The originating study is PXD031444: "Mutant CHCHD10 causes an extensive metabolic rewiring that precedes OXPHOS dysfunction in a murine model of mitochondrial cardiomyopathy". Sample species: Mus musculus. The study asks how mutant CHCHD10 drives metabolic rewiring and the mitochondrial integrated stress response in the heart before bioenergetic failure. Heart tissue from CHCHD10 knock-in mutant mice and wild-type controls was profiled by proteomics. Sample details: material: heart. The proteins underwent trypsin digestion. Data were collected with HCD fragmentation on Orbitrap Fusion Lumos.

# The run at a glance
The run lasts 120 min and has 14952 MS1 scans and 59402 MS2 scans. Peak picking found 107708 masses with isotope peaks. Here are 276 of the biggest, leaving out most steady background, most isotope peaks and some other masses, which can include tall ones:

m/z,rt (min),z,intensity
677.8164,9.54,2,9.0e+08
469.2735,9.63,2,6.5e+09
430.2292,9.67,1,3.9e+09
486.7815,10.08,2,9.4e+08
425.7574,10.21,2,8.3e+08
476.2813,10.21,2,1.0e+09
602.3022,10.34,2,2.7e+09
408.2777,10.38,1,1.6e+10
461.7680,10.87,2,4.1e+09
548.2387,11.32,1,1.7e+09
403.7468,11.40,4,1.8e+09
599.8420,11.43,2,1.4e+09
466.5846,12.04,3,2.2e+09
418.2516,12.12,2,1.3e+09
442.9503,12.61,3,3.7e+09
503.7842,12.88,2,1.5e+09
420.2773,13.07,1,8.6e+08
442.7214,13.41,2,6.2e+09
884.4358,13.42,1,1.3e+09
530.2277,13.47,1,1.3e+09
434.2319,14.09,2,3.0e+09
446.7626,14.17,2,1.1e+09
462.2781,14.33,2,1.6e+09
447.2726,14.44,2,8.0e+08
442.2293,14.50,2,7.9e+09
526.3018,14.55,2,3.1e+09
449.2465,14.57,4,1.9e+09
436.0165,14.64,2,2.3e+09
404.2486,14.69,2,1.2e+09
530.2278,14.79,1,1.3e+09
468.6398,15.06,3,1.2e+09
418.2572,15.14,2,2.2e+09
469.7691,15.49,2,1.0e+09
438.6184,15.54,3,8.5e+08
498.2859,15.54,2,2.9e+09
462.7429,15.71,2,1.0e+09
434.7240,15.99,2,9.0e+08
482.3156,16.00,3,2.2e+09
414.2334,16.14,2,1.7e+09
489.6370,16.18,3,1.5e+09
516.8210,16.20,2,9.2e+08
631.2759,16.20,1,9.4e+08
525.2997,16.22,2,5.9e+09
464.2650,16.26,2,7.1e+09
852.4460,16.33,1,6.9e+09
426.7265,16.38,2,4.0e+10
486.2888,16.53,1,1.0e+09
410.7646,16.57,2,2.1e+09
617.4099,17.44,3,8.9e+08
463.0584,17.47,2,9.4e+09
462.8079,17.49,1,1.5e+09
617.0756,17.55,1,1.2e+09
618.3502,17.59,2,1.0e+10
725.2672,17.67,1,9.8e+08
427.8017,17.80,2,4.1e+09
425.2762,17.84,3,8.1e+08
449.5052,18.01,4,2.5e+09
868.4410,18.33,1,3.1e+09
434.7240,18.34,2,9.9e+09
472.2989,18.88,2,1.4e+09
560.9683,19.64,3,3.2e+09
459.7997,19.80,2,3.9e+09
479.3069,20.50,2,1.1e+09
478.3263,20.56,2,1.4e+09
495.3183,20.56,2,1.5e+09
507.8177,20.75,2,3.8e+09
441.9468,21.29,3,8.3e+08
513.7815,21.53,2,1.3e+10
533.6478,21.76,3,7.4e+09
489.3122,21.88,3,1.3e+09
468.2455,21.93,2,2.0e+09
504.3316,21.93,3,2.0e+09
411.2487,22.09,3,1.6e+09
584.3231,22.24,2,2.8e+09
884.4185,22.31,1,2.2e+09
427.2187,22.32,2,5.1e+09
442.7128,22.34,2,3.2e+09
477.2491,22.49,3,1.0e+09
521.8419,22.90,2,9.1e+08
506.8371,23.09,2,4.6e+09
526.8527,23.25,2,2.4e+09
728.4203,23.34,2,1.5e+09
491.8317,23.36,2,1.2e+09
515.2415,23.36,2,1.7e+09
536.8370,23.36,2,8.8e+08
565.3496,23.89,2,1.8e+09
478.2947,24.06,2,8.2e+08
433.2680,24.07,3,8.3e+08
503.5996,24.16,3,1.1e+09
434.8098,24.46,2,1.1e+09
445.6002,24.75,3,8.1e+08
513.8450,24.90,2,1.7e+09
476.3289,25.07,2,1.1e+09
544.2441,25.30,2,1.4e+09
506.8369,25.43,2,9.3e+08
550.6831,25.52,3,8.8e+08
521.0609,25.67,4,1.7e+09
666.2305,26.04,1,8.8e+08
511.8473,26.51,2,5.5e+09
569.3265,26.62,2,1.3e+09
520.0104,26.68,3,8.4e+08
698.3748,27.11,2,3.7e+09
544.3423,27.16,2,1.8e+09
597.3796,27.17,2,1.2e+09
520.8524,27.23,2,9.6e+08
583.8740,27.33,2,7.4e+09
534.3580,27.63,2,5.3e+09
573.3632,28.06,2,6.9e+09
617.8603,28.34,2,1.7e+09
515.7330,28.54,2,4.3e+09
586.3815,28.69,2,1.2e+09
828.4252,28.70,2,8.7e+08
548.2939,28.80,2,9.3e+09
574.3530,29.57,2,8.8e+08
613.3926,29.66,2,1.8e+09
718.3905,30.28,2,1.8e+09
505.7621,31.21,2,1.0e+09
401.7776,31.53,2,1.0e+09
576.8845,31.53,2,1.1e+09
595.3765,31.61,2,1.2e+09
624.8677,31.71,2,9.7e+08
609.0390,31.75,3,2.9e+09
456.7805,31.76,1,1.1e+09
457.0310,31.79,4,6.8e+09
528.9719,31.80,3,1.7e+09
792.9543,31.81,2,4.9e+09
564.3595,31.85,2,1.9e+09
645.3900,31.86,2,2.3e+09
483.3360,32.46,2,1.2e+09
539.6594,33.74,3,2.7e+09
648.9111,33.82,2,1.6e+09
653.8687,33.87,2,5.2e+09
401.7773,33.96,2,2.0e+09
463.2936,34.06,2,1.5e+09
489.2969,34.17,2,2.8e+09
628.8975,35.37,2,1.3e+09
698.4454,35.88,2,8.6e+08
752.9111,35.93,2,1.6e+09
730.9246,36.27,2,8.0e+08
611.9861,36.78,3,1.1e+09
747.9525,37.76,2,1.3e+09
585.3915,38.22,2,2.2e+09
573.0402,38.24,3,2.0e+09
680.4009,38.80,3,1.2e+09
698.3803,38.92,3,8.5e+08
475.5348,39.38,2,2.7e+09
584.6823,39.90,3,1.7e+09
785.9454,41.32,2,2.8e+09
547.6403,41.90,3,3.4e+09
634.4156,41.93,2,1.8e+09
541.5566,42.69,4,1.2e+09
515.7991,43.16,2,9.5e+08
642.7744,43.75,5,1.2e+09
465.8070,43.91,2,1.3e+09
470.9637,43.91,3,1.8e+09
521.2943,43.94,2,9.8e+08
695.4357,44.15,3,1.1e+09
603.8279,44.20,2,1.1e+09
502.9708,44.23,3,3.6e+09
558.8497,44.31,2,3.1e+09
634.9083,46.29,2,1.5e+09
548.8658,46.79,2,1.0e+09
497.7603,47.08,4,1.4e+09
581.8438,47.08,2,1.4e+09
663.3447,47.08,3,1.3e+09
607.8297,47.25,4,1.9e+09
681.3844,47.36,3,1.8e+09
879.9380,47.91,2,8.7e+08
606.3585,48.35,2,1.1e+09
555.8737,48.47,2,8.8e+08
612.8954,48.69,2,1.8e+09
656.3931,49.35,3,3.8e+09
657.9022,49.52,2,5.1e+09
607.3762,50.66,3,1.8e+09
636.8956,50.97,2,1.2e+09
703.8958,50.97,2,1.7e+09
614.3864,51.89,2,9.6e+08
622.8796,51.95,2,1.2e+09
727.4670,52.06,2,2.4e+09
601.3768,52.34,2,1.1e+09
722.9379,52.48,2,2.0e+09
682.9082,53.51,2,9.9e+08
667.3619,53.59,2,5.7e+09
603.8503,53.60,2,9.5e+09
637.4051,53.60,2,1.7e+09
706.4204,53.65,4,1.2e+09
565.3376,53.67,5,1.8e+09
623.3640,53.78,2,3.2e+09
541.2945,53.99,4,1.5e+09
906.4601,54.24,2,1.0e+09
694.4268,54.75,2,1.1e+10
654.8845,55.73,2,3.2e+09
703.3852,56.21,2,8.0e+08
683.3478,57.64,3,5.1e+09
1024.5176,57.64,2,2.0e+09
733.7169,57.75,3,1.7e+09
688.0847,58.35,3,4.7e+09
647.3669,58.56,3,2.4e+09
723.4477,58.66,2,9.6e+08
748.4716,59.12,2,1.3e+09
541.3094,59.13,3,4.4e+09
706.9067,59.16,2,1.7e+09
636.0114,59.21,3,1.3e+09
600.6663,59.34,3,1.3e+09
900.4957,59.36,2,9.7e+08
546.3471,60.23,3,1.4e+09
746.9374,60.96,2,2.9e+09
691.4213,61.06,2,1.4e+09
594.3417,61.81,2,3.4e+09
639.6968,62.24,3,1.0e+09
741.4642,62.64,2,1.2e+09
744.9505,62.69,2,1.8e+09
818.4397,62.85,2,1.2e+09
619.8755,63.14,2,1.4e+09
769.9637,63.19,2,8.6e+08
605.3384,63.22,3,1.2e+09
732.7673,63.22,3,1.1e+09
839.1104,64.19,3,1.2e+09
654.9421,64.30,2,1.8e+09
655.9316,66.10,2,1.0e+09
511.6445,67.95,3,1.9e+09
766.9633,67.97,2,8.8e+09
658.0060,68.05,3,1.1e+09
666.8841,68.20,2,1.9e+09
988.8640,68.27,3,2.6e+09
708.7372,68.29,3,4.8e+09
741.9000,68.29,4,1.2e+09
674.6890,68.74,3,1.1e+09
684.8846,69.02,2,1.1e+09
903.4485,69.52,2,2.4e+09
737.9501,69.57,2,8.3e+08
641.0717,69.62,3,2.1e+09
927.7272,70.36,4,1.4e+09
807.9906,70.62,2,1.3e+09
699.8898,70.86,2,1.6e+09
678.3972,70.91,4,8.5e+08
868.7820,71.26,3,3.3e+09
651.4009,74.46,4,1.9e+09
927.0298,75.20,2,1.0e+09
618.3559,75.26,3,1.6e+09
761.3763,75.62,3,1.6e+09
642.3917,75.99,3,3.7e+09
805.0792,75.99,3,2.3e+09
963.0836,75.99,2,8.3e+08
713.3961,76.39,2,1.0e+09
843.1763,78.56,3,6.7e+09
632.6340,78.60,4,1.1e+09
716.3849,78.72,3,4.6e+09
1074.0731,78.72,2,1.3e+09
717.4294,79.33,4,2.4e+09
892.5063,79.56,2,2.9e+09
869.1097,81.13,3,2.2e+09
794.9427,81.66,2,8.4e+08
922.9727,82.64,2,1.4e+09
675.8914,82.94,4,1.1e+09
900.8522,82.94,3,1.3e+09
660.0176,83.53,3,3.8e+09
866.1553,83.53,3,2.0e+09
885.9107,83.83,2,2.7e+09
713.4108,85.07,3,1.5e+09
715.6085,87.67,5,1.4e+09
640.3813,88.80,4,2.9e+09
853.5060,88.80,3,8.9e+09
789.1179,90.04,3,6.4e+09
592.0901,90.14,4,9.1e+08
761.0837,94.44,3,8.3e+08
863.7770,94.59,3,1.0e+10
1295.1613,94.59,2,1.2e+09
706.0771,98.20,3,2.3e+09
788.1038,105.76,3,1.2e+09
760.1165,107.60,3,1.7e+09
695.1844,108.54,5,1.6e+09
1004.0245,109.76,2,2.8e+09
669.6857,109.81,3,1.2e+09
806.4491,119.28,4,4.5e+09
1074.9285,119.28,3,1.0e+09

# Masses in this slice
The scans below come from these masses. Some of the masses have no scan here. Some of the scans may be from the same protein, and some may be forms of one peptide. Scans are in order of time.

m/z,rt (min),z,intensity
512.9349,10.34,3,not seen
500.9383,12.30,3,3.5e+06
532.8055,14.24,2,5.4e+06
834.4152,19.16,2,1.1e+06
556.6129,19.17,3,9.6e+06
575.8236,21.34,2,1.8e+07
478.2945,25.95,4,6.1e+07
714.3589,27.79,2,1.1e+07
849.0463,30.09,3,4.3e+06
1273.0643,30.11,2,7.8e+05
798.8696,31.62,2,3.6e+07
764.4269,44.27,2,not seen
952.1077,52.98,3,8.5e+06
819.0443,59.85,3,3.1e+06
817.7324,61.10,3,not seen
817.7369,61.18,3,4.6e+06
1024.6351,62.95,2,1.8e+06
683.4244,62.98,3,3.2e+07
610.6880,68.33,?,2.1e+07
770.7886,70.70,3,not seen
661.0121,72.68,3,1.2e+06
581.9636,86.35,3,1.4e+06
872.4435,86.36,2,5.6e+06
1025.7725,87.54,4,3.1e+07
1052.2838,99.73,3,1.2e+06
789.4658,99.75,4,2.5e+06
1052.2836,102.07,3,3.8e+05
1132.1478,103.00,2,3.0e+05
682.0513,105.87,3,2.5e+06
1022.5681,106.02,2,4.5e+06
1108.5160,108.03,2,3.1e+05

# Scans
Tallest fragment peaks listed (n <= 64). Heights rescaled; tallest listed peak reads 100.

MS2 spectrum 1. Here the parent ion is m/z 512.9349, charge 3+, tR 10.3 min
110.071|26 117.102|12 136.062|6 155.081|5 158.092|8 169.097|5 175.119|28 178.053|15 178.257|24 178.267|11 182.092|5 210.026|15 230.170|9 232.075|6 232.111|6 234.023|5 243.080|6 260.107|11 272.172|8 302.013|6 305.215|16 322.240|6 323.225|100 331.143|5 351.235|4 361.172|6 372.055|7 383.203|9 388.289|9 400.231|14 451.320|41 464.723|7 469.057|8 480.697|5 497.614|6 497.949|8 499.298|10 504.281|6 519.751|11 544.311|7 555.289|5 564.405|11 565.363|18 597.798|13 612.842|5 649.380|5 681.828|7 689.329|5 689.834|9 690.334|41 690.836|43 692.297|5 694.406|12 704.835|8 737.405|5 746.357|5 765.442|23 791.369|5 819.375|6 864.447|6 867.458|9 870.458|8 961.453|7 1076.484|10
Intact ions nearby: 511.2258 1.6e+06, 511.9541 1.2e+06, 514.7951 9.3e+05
Ranked matches:
  (+304.21)-RDGGTSC(+57.02)VGPAR (99%)
Source protein: Papilin (Papln, Q9EPX2)
Peak identities:
175.119,y1
400.231,y4
499.298,y5
746.357,y7
961.453,y10
1076.484,y11
519.751,b7++
597.798,b9++
158.092,y1-NH3
383.203,y4-NH3
305.215,whole tag

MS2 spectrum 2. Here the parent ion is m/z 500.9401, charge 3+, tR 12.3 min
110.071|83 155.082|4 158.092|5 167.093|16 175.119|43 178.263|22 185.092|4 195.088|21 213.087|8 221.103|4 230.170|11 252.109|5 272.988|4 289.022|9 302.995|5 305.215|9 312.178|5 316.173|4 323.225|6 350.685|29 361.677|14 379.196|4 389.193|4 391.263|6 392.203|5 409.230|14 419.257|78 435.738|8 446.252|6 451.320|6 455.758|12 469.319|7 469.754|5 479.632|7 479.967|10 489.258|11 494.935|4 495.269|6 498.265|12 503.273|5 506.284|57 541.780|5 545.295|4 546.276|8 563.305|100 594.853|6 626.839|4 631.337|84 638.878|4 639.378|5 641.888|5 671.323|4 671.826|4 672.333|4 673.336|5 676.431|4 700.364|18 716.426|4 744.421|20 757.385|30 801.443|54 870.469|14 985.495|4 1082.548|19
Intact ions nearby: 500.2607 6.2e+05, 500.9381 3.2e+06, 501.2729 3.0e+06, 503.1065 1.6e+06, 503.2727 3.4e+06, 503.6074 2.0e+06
Ranked matches:
  (+304.21)-NPDLGHGPPHR (99%)
Source protein: Papilin (Papln, Q9EPX2)
Peak identities:
175.119,y1
312.178,y2
409.230,y3
506.284,y4
563.305,y5
700.364,y6
350.685,y6++
757.385,y7
379.196,y7++
870.469,y8
435.738,y8++
985.495,y9
1082.548,y10
541.780,y10++
419.257,b1
631.337,b3
744.421,b4
801.443,b5
469.754,b6++
498.265,b7++
158.092,y1-NH3
392.203,y3-NH3
489.258,y4-NH3
546.276,y5-NH3
391.263,a1
716.426,a4
494.935,parent-H2O+++
155.082,internal-GP
167.093,internal-GH-CO
185.092,internal-PD-CO
195.088,internal-GH
213.087,internal-PD
252.109,internal-GHG
389.193,internal-HGPP
110.071,immonium H
305.215,whole tag
495.269,parent-H2O+++ 13C

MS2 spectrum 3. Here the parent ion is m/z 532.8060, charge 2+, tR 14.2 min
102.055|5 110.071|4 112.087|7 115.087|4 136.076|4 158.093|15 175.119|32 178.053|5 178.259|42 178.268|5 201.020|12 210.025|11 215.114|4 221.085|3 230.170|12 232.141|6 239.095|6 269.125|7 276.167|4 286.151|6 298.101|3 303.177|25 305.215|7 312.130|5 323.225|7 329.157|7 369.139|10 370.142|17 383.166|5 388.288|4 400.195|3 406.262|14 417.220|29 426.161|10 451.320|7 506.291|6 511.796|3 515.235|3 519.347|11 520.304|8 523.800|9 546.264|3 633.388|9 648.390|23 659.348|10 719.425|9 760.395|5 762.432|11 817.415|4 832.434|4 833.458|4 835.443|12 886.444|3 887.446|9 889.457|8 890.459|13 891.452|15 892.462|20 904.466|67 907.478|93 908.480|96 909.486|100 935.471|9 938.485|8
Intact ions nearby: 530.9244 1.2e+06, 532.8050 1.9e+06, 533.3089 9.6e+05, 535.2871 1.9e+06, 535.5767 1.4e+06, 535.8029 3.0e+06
Ranked matches:
  (+304.21)-TIEANGR (99%)
Source protein: Dihydropyrimidinase-related protein 1 (Crmp1, P97427)
Peak identities:
175.119,y1
232.141,y2
417.220,y4
546.264,y5
659.348,y6
406.262,b1
519.347,b2
648.390,b3
719.425,b4
158.093,y1-NH3
215.114,y2-NH3
329.157,y3-NH3
400.195,y4-NH3
523.800,parent-H2O++
102.055,immonium E
112.087,immonium R-NH3
305.215,whole tag

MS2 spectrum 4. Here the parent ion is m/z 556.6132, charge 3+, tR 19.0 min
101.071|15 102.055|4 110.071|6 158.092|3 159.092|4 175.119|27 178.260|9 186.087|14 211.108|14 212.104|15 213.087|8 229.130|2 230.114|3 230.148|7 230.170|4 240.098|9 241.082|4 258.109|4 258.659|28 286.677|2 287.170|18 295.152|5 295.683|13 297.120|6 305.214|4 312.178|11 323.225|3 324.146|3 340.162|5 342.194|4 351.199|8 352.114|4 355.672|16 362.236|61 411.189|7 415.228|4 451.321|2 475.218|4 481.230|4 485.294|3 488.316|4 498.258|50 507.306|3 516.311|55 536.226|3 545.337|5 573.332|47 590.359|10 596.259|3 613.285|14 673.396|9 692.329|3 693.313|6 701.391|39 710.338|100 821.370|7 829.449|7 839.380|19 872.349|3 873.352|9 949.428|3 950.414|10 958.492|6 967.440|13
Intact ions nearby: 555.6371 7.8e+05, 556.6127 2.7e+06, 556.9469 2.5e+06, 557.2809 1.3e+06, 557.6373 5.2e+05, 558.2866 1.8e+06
Ranked matches:
  (+304.21)-GPGGQQEPDWHR (99%)
Source protein: Papilin (Papln, Q9EPX2)
Peak identities:
175.119,y1
312.178,y2
498.258,y3
613.285,y4
710.338,y5
355.672,y5++
839.380,y6
967.440,y7
362.236,b1
516.311,b3
573.332,b4
701.391,b5
829.449,b6
958.492,b7
158.092,y1-NH3
295.152,y2-NH3
481.230,y3-NH3
596.259,y4-NH3
692.329,y5-H2O
693.313,y5-NH3
821.370,y6-H2O
411.189,y6-H2O++
949.428,y7-H2O
950.414,y7-NH3
475.218,y7-H2O++
488.316,a3
545.337,a4
673.396,a5
186.087,internal-GQ
212.104,internal-PGG
213.087,internal-PD
230.114,internal-QE-CO
240.098,internal-QE-H2O
258.109,internal-QE
324.146,internal-WH
340.162,internal-PGGQ
536.226,internal-PDWH
101.071,immonium Q
102.055,immonium E
110.071,immonium H
159.092,immonium W
305.214,whole tag

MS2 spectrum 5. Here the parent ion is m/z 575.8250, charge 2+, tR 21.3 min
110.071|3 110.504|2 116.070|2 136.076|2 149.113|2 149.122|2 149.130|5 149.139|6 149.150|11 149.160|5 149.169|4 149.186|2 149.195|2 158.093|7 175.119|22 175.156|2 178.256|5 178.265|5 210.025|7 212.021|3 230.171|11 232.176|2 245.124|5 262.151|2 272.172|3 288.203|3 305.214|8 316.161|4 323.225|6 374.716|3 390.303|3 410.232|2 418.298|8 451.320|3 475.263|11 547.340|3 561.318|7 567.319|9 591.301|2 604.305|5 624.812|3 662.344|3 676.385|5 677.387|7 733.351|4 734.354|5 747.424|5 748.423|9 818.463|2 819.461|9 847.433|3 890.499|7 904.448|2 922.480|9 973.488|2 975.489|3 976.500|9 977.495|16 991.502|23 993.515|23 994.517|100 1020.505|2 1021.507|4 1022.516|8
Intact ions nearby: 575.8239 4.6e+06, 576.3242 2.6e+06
Ranked matches:
  (+304.21)-IEEAAASR (99%)
Source protein: Papilin (Papln, Q9EPX2)
Peak identities:
175.119,y1
262.151,y2
475.263,y5
604.305,y6
733.351,y7
418.298,b1
547.340,b2
676.385,b3
747.424,b4
818.463,b5
158.093,y1-NH3
245.124,y2-NH3
316.161,y3-NH3
390.303,a1
305.214,whole tag

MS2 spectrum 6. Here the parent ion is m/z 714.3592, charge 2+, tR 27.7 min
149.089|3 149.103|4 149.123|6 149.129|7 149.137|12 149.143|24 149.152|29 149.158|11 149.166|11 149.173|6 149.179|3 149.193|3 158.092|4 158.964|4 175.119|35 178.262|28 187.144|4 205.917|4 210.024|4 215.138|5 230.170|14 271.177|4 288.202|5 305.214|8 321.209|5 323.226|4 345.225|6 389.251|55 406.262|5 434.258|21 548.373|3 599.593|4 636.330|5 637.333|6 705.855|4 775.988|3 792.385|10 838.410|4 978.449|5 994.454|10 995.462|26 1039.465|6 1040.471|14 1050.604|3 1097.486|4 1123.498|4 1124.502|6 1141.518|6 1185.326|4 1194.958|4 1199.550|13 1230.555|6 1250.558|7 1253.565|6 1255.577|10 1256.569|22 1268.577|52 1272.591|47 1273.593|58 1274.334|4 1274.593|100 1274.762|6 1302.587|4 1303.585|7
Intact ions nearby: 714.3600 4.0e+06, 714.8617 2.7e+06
Ranked matches: unassigned

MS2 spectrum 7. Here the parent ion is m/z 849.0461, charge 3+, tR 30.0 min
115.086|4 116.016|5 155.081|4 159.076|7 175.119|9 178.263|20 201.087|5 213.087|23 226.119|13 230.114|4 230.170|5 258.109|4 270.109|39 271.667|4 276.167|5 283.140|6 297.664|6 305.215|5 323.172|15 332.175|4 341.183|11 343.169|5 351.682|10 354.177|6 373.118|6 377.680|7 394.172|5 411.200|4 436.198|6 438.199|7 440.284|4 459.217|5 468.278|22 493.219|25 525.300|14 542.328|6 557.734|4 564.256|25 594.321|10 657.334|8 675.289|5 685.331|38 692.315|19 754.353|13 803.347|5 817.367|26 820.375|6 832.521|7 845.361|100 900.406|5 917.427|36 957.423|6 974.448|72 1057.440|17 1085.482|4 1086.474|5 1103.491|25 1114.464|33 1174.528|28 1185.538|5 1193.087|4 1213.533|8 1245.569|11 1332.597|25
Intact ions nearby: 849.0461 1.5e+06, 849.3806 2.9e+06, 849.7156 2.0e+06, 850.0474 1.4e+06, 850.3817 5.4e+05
Ranked matches:
  (+304.21)-YGC(+57.02)C(+57.02)PDGVSAAEGPQQAGC(+57.02)TR (99%)
Source protein: Papilin (Papln, Q9EPX2)
Peak identities:
175.119,y1
276.167,y2
436.198,y3
493.219,y4
564.256,y5
692.315,y6
820.375,y7
917.427,y8
459.217,y8++
974.448,y9
1103.491,y10
1174.528,y11
1245.569,y12
1332.597,y13
468.278,b1
525.300,b2
685.331,b3
845.361,b4
1057.440,b6
1114.464,b7
1213.533,b8
675.289,y6-NH3
803.347,y7-NH3
900.406,y8-NH3
957.423,y9-NH3
1085.482,y10-H2O
1086.474,y10-NH3
440.284,a1
657.334,a3
817.367,a4
1185.538,a8
155.081,internal-GP
159.076,internal-SA
201.087,internal-AE
213.087,internal-PD
226.119,internal-PQ
230.114,internal-SAA
258.109,internal-AEG
270.109,internal-PDG
283.140,internal-GPQ
354.177,internal-PQQ
373.118,internal-C(+57.02)PD
411.200,internal-GPQQ
305.215,whole tag

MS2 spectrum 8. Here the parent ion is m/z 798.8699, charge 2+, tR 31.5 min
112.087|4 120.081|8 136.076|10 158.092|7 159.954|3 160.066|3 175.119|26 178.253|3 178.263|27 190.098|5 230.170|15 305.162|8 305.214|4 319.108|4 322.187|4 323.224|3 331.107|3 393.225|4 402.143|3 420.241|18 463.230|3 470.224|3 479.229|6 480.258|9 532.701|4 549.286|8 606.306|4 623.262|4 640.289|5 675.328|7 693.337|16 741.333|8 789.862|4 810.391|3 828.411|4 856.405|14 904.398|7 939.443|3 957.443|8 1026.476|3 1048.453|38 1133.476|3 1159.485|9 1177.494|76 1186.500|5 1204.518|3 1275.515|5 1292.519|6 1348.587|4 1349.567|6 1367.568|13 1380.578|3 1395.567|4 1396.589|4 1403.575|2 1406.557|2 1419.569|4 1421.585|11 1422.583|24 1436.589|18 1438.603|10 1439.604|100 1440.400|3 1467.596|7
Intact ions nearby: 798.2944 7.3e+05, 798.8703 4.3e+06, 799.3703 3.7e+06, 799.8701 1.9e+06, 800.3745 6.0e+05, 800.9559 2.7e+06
Ranked matches:
  (+304.21)-DEGSYTC(+57.02)SAFR (99%)
Source protein: Papilin (Papln, Q9EPX2)
Peak identities:
175.119,y1
322.187,y2
393.225,y3
480.258,y4
640.289,y5
741.333,y6
904.398,y7
1048.453,y9
1177.494,y10
420.241,b1
549.286,b2
606.306,b3
693.337,b4
856.405,b5
957.443,b6
1204.518,b8
158.092,y1-NH3
305.162,y2-NH3
463.230,y4-NH3
623.262,y5-NH3
1159.485,y10-H2O
675.328,b4-H2O
939.443,b6-H2O
1186.500,b8-H2O
828.411,a5
789.862,parent-H2O++
319.108,internal-C(+57.02)SA
112.087,immonium R-NH3
120.081,immonium F
136.076,immonium Y
305.214,whole tag

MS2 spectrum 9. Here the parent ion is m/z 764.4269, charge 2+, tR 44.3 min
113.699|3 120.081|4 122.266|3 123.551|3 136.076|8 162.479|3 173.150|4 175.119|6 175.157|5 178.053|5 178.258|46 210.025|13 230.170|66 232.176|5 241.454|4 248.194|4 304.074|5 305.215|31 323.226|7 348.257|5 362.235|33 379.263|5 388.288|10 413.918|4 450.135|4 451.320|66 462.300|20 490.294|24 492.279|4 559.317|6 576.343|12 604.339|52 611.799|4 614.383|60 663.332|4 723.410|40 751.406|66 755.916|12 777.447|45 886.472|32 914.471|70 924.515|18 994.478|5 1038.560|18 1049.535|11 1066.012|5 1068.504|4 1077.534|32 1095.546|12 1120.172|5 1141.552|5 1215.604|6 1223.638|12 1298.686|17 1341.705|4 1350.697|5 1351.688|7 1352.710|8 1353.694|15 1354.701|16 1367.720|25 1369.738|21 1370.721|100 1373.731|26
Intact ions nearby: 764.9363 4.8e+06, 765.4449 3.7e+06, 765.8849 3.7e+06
Ranked matches:
  (+304.21)-GQNFYYK(+304.21) (99%)
Source protein: Papilin (Papln, Q9EPX2)
Peak identities:
451.320,y1
614.383,y2
777.447,y3
924.515,y4
1038.560,y5
362.235,b1
490.294,b2
604.339,b3
751.406,b4
914.471,b5
1077.534,b6
462.300,a2
576.343,a3
723.410,a4
886.472,a5
1049.535,a6
755.916,parent-NH3++
120.081,immonium F
136.076,immonium Y
305.215,whole tag

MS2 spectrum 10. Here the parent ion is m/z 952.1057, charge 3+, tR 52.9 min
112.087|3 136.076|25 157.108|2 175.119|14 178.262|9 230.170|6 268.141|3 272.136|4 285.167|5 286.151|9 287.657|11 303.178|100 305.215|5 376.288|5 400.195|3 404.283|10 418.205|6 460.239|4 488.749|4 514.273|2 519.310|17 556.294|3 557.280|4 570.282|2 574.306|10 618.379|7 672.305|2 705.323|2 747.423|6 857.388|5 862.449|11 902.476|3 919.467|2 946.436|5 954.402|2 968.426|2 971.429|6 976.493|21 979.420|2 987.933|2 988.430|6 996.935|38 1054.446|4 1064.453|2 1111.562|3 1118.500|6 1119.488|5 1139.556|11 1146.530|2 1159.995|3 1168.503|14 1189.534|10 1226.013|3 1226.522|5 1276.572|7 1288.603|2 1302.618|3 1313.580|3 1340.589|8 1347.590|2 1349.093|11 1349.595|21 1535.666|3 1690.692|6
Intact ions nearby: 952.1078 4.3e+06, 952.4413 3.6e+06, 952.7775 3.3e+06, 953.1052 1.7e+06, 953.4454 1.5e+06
Ranked matches:
  (+304.21)-VDVEDGGYYSC(+57.02)VAFNGQDRDQR (99%)
Source protein: Papilin (Papln, Q9EPX2)
Peak identities:
175.119,y1
303.178,y2
418.205,y3
574.306,y4
287.657,y4++
968.426,y16++
996.935,y17++
1054.446,y18++
1168.503,y20++
1226.013,y21++
404.283,b1
519.310,b2
618.379,b3
747.423,b4
862.449,b5
919.467,b6
976.493,b7
1139.556,b8
1302.618,b9
1276.572,b20++
1340.589,b21++
157.108,y1-H2O
285.167,y2-H2O
286.151,y2-NH3
400.195,y3-H2O
556.294,y4-H2O
557.280,y4-NH3
672.305,y5-NH3
857.388,y7-NH3
971.429,y8-NH3
1118.500,y9-NH3
1189.534,y10-NH3
1288.603,y11-NH3
1535.666,y13-NH3
987.933,y17-H2O++
988.430,y17-NH3++
1159.995,y20-NH3++
376.288,a1
1111.562,a8
946.436,parent-NH3+++
272.136,internal-DR
112.087,immonium R-NH3
136.076,immonium Y
305.215,whole tag
1226.522,y21++ 13C

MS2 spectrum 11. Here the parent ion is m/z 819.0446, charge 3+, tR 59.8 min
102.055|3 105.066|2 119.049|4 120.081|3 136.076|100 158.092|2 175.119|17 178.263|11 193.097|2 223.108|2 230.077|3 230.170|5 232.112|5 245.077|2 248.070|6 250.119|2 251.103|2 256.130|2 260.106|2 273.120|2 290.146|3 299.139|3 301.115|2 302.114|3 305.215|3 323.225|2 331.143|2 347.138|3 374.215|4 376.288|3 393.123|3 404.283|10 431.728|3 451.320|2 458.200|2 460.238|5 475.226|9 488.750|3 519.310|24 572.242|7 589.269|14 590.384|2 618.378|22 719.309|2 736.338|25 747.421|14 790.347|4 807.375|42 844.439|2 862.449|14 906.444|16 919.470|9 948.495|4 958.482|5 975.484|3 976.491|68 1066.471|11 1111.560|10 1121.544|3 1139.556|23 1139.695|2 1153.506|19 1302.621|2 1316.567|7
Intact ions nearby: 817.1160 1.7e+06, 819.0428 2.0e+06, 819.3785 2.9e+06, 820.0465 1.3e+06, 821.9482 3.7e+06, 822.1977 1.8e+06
Against scan 10, the neutral mass is about 399.18 Da lighter. The peaks in common include scan 10's b3, b4, b5, b6, b7, b8, b9 and y1.
Ranked matches:
  (+304.21)-VDVEDGGYYSC(+57.02)VAFNGQDR (99%)
Source protein: Papilin (Papln, Q9EPX2)
Peak identities:
175.119,y1
290.146,y2
475.226,y4
589.269,y5
736.338,y6
807.375,y7
906.444,y8
1066.471,y9
1153.506,y10
1316.567,y11
404.283,b1
519.310,b2
618.378,b3
747.421,b4
862.449,b5
919.470,b6
976.491,b7
1139.556,b8
1302.621,b9
158.092,y1-NH3
273.120,y2-NH3
458.200,y4-NH3
572.242,y5-NH3
719.309,y6-NH3
790.347,y7-NH3
844.439,b5-H2O
958.482,b7-H2O
1121.544,b8-H2O
376.288,a1
590.384,a3
948.495,a7
1111.560,a8
223.108,internal-YS-CO
230.077,internal-DGG
232.112,internal-C(+57.02)V-CO
245.077,internal-ED
248.070,internal-SC(+57.02)
251.103,internal-YS
260.106,internal-C(+57.02)V
301.115,internal-GQD
331.143,internal-C(+57.02)VA
347.138,internal-SC(+57.02)V
102.055,immonium E
120.081,immonium F
136.076,immonium Y
305.215,whole tag

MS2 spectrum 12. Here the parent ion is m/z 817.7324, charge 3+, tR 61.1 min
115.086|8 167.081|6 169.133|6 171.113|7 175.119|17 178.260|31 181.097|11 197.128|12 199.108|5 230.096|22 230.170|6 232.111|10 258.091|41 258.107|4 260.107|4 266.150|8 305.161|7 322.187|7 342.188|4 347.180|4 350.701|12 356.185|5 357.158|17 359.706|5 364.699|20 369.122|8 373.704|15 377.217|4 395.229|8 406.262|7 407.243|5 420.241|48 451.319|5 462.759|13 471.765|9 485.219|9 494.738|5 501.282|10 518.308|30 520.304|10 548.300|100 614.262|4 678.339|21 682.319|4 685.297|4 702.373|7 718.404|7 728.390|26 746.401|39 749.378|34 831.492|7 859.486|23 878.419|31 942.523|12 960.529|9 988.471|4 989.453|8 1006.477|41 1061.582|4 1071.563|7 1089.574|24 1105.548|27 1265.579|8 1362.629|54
Ranked matches:
  (+304.21)-DQPTLTEPC(+57.02)VQEAC(+57.02)PVFR (90%)
Source protein: Papilin (Papln, Q9EPX2)
Peak identities:
175.119,y1
322.187,y2
518.308,y4
678.339,y5
749.378,y6
878.419,y7
1006.477,y8
1105.548,y9
1265.579,y10
1362.629,y11
420.241,b1
548.300,b2
746.401,b4
859.486,b5
960.529,b6
1089.574,b7
305.161,y2-NH3
501.282,y4-NH3
988.471,y8-H2O
989.453,y8-NH3
494.738,y8-H2O++
728.390,b4-H2O
942.523,b6-H2O
1071.563,b7-H2O
520.304,a2
718.404,a4
831.492,a5
1061.582,a7
169.133,internal-PV-CO
171.113,internal-PT-CO
181.097,internal-PT-H2O
197.128,internal-PV
199.108,internal-PT
230.096,internal-PC(+57.02)-CO
232.111,internal-C(+57.02)V-CO
258.091,internal-PC(+57.02)
258.107,internal-QE
260.107,internal-C(+57.02)V
357.158,internal-PC(+57.02)V
485.219,internal-PC(+57.02)VQ
614.262,internal-PC(+57.02)VQE
685.297,internal-PC(+57.02)VQEA

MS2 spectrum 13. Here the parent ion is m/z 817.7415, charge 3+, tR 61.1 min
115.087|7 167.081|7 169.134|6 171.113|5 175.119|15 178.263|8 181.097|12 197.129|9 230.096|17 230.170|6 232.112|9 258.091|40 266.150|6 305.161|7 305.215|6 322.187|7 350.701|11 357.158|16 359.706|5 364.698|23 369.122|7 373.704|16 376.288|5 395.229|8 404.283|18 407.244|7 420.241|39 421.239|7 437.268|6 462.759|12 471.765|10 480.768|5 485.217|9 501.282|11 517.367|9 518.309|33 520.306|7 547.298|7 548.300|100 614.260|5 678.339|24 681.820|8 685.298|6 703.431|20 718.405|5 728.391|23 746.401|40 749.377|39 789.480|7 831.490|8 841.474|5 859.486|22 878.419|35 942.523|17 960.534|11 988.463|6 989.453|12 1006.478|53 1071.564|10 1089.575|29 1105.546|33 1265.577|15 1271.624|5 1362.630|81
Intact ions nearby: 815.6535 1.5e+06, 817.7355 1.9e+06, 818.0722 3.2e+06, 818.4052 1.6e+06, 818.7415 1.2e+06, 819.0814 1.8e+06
The same precursor as scan 12 and at about the same time. Recurring here: that scan's y4, y5, y6, y7, y8, y9, y10 and y11.
Ranked matches:
  (+304.21)-DQPTLTEPC(+57.02)VQEAC(+57.02)PVFR (99%)
Source protein: Papilin (Papln, Q9EPX2)
Peak identities:
175.119,y1
322.187,y2
518.309,y4
678.339,y5
749.377,y6
878.419,y7
1006.478,y8
1105.546,y9
1265.577,y10
1362.630,y11
681.820,y11++
420.241,b1
548.300,b2
746.401,b4
859.486,b5
960.534,b6
1089.575,b7
305.161,y2-NH3
501.282,y4-NH3
988.463,y8-H2O
989.453,y8-NH3
728.391,b4-H2O
841.474,b5-H2O
942.523,b6-H2O
1071.564,b7-H2O
520.306,a2
718.405,a4
831.490,a5
169.134,internal-PV-CO
197.129,internal-PV
230.096,internal-PC(+57.02)-CO
258.091,internal-PC(+57.02)
357.158,internal-PC(+57.02)V
485.217,internal-PC(+57.02)VQ
614.260,internal-PC(+57.02)VQE
685.298,internal-PC(+57.02)VQEA
305.215,whole tag

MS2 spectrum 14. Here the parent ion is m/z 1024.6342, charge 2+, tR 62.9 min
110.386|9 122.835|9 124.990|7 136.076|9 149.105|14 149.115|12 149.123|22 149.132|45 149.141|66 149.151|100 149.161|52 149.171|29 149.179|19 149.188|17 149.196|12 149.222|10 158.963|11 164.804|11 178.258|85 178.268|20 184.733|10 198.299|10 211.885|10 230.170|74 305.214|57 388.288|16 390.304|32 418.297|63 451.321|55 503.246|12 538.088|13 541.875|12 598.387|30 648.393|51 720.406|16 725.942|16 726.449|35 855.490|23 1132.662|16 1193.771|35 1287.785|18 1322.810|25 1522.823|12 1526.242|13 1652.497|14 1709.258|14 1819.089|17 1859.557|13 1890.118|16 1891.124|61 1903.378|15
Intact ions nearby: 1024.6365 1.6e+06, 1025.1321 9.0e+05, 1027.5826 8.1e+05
Ranked matches:
  (+304.21)-ITEIK(+304.21)EGAFK(+304.21) (99%)
Source protein: Decorin (Dcn, P28654)
Peak identities:
451.321,y1
598.387,y2
726.449,y4
855.490,y5
1287.785,y6
418.297,b1
648.393,b3
1193.771,b5
1322.810,b6
725.942,b8++
390.304,a1
305.214,whole tag

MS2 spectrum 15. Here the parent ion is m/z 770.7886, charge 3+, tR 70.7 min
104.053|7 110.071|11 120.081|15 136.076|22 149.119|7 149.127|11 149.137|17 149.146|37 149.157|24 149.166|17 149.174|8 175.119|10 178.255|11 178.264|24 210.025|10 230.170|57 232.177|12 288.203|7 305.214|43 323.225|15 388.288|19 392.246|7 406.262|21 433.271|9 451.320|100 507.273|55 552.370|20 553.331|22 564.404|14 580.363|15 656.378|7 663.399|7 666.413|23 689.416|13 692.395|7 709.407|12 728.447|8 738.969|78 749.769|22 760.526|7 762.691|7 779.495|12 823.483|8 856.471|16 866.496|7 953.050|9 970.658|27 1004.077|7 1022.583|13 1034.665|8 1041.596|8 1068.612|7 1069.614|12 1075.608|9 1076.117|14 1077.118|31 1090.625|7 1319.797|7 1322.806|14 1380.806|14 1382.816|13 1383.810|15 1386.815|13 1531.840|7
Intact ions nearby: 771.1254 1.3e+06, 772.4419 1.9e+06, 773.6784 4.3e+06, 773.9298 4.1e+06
Ranked matches:
  (+304.21)-TFILNEK(+304.21)FEEK(+304.21) (99%)
Source protein: Small ribosomal subunit protein mS39 (Ptcd3, Q14C51)
Peak identities:
451.320,y1
580.363,y2
709.407,y3
856.471,y4
953.050,y10++
406.262,b1
553.331,b2
666.413,b3
779.495,b4
1022.583,b6
120.081,immonium F
305.214,whole tag

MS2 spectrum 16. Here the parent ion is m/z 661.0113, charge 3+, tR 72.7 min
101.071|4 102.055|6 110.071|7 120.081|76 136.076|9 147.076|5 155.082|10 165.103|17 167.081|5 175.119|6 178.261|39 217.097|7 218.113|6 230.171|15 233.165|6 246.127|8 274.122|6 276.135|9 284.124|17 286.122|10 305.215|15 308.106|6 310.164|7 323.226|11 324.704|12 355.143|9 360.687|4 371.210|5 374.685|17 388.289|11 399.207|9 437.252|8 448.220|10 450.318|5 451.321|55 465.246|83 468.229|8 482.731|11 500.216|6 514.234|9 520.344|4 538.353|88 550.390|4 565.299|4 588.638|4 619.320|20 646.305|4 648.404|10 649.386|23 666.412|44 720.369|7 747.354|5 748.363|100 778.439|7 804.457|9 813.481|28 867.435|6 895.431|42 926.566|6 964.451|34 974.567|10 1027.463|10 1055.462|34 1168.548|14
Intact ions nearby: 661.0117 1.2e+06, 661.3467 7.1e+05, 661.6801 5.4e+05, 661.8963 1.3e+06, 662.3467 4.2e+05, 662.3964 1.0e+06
Ranked matches:
  (+304.21)-C(+57.02)PGEFC(+57.02)LFQSK(+304.21) (99%)
Source protein: Lactotransferrin (Ltf, P08071)
Peak identities:
451.321,y1
538.353,y2
666.412,y3
813.481,y4
926.566,y5
465.246,b1
619.320,b3
748.363,b4
895.431,b5
1055.462,b6
1168.548,b7
520.344,y2-H2O
648.404,y3-H2O
649.386,y3-NH3
324.704,y3-H2O++
437.252,a1
720.369,a4
867.435,a5
1027.463,a6
155.082,internal-PG
246.127,internal-C(+57.02)L-CO
274.122,internal-C(+57.02)L
276.135,internal-FQ
284.124,internal-PGE
308.106,internal-FC(+57.02)
101.071,immonium Q
102.055,immonium E
120.081,immonium F
305.215,whole tag

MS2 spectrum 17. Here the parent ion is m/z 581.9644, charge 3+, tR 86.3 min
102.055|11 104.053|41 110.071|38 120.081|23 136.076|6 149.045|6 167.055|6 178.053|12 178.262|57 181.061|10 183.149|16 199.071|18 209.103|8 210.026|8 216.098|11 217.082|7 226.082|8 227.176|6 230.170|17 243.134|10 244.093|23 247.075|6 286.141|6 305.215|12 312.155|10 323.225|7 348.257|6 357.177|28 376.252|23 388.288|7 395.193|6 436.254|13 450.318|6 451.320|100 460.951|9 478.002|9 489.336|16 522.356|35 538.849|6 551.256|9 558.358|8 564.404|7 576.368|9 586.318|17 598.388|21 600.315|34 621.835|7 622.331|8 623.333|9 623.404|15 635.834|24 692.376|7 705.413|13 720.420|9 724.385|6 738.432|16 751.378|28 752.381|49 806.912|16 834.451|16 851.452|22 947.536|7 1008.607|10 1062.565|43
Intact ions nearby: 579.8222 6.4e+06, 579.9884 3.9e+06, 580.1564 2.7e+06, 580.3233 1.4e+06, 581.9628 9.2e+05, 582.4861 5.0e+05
Ranked matches:
  NELLEEFMDTAK(+304.21) (99%)
Source protein: Small ribosomal subunit protein mS39 (Ptcd3, Q14C51)
Peak identities:
451.320,y1
522.356,y2
623.404,y3
738.432,y4
244.093,b2
357.177,b3
720.420,y4-H2O
806.912,y11-NH3++
226.082,b2-H2O
216.098,a2
102.055,immonium E
104.053,immonium M
120.081,immonium F
305.215,whole tag

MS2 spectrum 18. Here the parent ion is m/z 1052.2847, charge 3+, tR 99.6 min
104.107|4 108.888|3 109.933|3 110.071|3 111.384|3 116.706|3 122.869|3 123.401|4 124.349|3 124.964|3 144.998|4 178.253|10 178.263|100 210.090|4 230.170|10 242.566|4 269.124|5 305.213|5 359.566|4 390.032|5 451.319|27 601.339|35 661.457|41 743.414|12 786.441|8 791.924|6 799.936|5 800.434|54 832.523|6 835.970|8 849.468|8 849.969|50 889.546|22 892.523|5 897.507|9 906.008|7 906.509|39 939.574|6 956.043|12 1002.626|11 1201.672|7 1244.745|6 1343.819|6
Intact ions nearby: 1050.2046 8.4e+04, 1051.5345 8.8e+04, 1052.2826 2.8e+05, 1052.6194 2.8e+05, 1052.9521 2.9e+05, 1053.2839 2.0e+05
Ranked matches:
  (+304.21)-K(+304.21)SDFN(+0.98)GLNNVLVIELGGNPLK(+304.21) (98%)
Source protein: Decorin (Dcn, P28654)
Peak identities:
451.319,y1
661.457,y3
832.523,y5
889.546,y6
1002.626,y7
1244.745,y9
1343.819,y10
939.574,b3
1201.672,b5
601.339,b5++
743.414,b8++
800.434,b9++
849.969,b10++
906.509,b11++
956.043,b12++
791.924,b9-NH3++
897.507,b11-H2O++
269.124,internal-GNP
305.213,whole tag

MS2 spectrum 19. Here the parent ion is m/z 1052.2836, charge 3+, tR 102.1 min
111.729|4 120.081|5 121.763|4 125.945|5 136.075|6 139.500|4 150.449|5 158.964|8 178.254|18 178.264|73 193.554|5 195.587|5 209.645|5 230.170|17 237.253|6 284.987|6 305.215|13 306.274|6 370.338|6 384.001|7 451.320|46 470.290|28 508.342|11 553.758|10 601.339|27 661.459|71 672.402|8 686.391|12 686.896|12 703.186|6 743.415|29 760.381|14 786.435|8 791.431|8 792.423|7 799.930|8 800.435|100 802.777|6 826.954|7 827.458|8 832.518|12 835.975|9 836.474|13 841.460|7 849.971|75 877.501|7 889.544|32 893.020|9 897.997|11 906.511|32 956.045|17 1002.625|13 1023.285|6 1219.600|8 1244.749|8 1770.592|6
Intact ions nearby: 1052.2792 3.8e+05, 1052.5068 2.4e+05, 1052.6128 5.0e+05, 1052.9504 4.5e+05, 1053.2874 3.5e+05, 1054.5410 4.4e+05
Same precursor as scan 18, but 2 min later. Shared peaks include scan 18's b11++, b12++, y1, y3, y5, y6, y7 and y9.
Ranked matches:
  (+304.21)-K(+304.21)SDFN(+0.98)GLNNVLVIELGGNPLK(+304.21) (98%)
Source protein: Decorin (Dcn, P28654)
Peak identities:
451.320,y1
661.459,y3
832.518,y5
889.544,y6
1002.625,y7
1244.749,y9
470.290,b3++
601.339,b5++
686.391,b7++
743.415,b8++
800.435,b9++
849.971,b10++
906.511,b11++
956.045,b12++
791.431,b9-H2O++
841.460,b10-NH3++
897.997,b11-NH3++
120.081,immonium F
305.215,whole tag
686.896,b7++ 13C

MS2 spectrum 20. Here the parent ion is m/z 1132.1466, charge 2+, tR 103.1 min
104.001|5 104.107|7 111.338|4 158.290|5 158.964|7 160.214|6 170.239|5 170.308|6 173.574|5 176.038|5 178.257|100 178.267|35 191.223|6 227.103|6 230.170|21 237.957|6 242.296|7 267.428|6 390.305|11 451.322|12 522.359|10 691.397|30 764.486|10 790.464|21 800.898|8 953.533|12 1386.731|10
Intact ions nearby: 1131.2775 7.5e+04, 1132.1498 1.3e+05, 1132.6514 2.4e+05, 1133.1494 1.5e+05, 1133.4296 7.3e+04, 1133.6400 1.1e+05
Ranked matches:
  (+304.21)-LSADVYTFNALIEAK(+304.21) (99%)
Source protein: Small ribosomal subunit protein mS39 (Ptcd3, Q14C51)
Peak identities:
451.322,y1
522.359,y2
764.486,y4
691.397,b4
790.464,b5
953.533,b6
1386.731,b10
390.305,a1

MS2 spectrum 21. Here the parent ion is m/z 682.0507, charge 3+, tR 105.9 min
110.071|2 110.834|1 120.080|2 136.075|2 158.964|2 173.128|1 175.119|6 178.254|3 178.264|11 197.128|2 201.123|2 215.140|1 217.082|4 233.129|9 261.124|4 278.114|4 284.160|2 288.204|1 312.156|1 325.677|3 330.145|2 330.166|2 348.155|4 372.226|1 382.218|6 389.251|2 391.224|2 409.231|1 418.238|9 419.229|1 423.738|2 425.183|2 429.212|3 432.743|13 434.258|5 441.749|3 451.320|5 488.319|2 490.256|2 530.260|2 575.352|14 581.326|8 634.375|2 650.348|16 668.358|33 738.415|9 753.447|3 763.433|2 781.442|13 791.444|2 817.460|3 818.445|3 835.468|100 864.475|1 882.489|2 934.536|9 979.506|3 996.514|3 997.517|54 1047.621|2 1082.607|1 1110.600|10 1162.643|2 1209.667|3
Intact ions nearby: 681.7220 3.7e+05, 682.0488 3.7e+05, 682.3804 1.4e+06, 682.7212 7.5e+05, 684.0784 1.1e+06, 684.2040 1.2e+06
Ranked matches:
  (+304.21)-EFSITDLVPYSVTLR (99%)
Source protein: Heat shock 70 kDa protein 4L (Hspa4l, P48722)
Peak identities:
175.119,y1
288.204,y2
389.251,y3
488.319,y4
575.352,y5
738.415,y6
835.468,y7
418.238,y7++
934.536,y8
1047.621,y9
1162.643,y10
434.258,b1
581.326,b2
668.358,b3
781.442,b4
882.489,b5
997.517,b6
1110.600,b7
1209.667,b8
372.226,y3-NH3
817.460,y7-H2O
818.445,y7-NH3
409.231,y7-H2O++
650.348,b3-H2O
763.433,b4-H2O
864.475,b5-H2O
979.506,b6-H2O
753.447,a4
1082.607,a7
173.128,internal-SI-CO
197.128,internal-VP
201.123,internal-SI
215.140,internal-IT
217.082,internal-TD
233.129,internal-PY-CO
261.124,internal-PY
312.156,internal-ITD-H2O
330.145,internal-PYS-H2O
330.166,internal-ITD
348.155,internal-PYS
120.080,immonium F
136.075,immonium Y

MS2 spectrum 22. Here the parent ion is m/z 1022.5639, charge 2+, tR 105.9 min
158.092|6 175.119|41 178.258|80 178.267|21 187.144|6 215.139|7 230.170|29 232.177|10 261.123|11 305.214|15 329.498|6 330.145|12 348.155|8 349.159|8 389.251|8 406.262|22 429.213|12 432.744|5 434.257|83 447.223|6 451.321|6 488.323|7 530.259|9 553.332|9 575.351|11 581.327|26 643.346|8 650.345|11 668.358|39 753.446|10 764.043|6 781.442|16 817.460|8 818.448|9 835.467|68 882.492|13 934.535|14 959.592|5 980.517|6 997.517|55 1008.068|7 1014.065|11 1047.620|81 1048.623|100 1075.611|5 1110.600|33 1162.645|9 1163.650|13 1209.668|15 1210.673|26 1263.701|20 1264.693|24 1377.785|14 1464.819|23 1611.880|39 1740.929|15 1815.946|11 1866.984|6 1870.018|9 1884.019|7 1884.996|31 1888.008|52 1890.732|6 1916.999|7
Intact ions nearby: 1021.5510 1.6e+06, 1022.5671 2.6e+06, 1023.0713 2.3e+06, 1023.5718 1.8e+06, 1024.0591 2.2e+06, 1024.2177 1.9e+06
Same neutral mass as scan 21, in a different charge state and at about the same time. Recurring here: scan 21's y1, y3, y4, y5, y7, y8, y9 and y10.
Ranked matches:
  (+304.21)-EFSITDLVPYSVTLR (90%)
Source protein: Heat shock 70 kDa protein 4L (Hspa4l, P48722)
Peak identities:
175.119,y1
389.251,y3
488.323,y4
575.351,y5
835.467,y7
934.535,y8
1047.620,y9
1162.645,y10
1263.701,y11
434.257,b1
581.327,b2
668.358,b3
781.442,b4
882.492,b5
997.517,b6
1110.600,b7
1209.668,b8
1870.018,b14
158.092,y1-NH3
817.460,y7-H2O
818.448,y7-NH3
650.345,b3-H2O
406.262,a1
553.332,a2
753.446,a4
187.144,internal-IT-CO
215.139,internal-IT
261.123,internal-PY
330.145,internal-PYS-H2O
348.155,internal-PYS
447.223,internal-VPYS
305.214,whole tag
1048.623,y9 13C

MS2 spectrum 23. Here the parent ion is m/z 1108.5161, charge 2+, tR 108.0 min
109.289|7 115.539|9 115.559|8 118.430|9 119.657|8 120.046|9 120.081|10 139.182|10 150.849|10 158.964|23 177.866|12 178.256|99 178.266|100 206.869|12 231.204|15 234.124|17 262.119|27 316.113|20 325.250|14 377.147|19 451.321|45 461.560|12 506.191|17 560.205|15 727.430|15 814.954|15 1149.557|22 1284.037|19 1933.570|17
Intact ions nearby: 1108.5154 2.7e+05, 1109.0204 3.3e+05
Ranked matches:
  NFDEALVDYFC(+57.02)DEFK(+304.21) (90%)
Source protein: Heat shock 70 kDa protein 4L (Hspa4l, P48722)
Peak identities:
451.321,y1
727.430,y3
1149.557,y6
262.119,b2
377.147,b3
506.191,b4
560.205,b5-NH3
234.124,a2
316.113,internal-DEA
120.081,immonium F

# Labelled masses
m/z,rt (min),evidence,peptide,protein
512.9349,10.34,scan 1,(+304.21)-RDGGTSC(+57.02)VGPAR,Papln
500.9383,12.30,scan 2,(+304.21)-NPDLGHGPPHR,Papln
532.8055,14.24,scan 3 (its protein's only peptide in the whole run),(+304.21)-TIEANGR,Crmp1 (rests on one peptide)
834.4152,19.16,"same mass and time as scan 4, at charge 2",(+304.21)-GPGGQQEPDWHR,Papln
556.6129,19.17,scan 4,(+304.21)-GPGGQQEPDWHR,Papln
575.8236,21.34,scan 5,(+304.21)-IEEAAASR,Papln
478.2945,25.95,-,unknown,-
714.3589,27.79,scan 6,unknown,-
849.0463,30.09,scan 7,(+304.21)-YGC(+57.02)C(+57.02)PDGVSAAEGPQQAGC(+57.02)TR,Papln
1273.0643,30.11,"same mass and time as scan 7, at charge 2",(+304.21)-YGC(+57.02)C(+57.02)PDGVSAAEGPQQAGC(+57.02)TR,Papln
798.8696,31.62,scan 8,(+304.21)-DEGSYTC(+57.02)SAFR,Papln
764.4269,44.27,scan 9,(+304.21)-GQNFYYK(+304.21),Papln
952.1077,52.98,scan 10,(+304.21)-VDVEDGGYYSC(+57.02)VAFNGQDRDQR,Papln
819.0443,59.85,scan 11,(+304.21)-VDVEDGGYYSC(+57.02)VAFNGQDR,Papln
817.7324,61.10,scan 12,(+304.21)-DQPTLTEPC(+57.02)VQEAC(+57.02)PVFR,Papln
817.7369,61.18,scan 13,(+304.21)-DQPTLTEPC(+57.02)VQEAC(+57.02)PVFR,Papln
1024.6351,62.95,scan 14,(+304.21)-ITEIK(+304.21)EGAFK(+304.21),Dcn
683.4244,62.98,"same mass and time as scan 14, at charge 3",(+304.21)-ITEIK(+304.21)EGAFK(+304.21),Dcn
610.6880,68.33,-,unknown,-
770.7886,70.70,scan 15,(+304.21)-TFILNEK(+304.21)FEEK(+304.21),Ptcd3
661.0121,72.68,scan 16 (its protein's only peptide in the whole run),(+304.21)-C(+57.02)PGEFC(+57.02)LFQSK(+304.21),Ltf (rests on one peptide)
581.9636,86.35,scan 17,NELLEEFMDTAK(+304.21),Ptcd3
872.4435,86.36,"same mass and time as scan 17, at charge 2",NELLEEFMDTAK(+304.21),Ptcd3
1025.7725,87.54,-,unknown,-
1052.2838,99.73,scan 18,(+304.21)-K(+304.21)SDFN(+0.98)GLNNVLVIELGGNPLK(+304.21),Dcn
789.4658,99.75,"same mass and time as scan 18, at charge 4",(+304.21)-K(+304.21)SDFN(+0.98)GLNNVLVIELGGNPLK(+304.21),Dcn
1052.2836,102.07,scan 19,(+304.21)-K(+304.21)SDFN(+0.98)GLNNVLVIELGGNPLK(+304.21),Dcn
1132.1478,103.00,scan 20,(+304.21)-LSADVYTFNALIEAK(+304.21),Ptcd3
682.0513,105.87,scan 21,(+304.21)-EFSITDLVPYSVTLR,Hspa4l
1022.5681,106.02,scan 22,(+304.21)-EFSITDLVPYSVTLR,Hspa4l
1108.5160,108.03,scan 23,NFDEALVDYFC(+57.02)DEFK(+304.21),Hspa4l

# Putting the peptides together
- Scans 1, 2, 4, 5, 7, 8, 9, 10, 11, 12 and 13: 10 peptides of Papilin (Papln, Q9EPX2). These scans cover residues 59-70, 125-131, 214-221, 468-485, 659-679, 826-837, 1010-1020, 1102-1123 and 1196-1206 of its 1280 residues.
- Scans 14, 18 and 19: 2 peptides of Decorin (Dcn, P28654). These scans cover residues 88-97 and 162-182 of its 354 residues.
- Scans 15, 17 and 20: 3 peptides of Small ribosomal subunit protein mS39 (Ptcd3, Q14C51). These scans cover residues 286-311 and 608-619 of its 685 residues.
- Scans 21, 22 and 23: 2 peptides of Heat shock 70 kDa protein 4L (Hspa4l, P48722). These scans cover residues 235-249 and 391-405 of its 838 residues.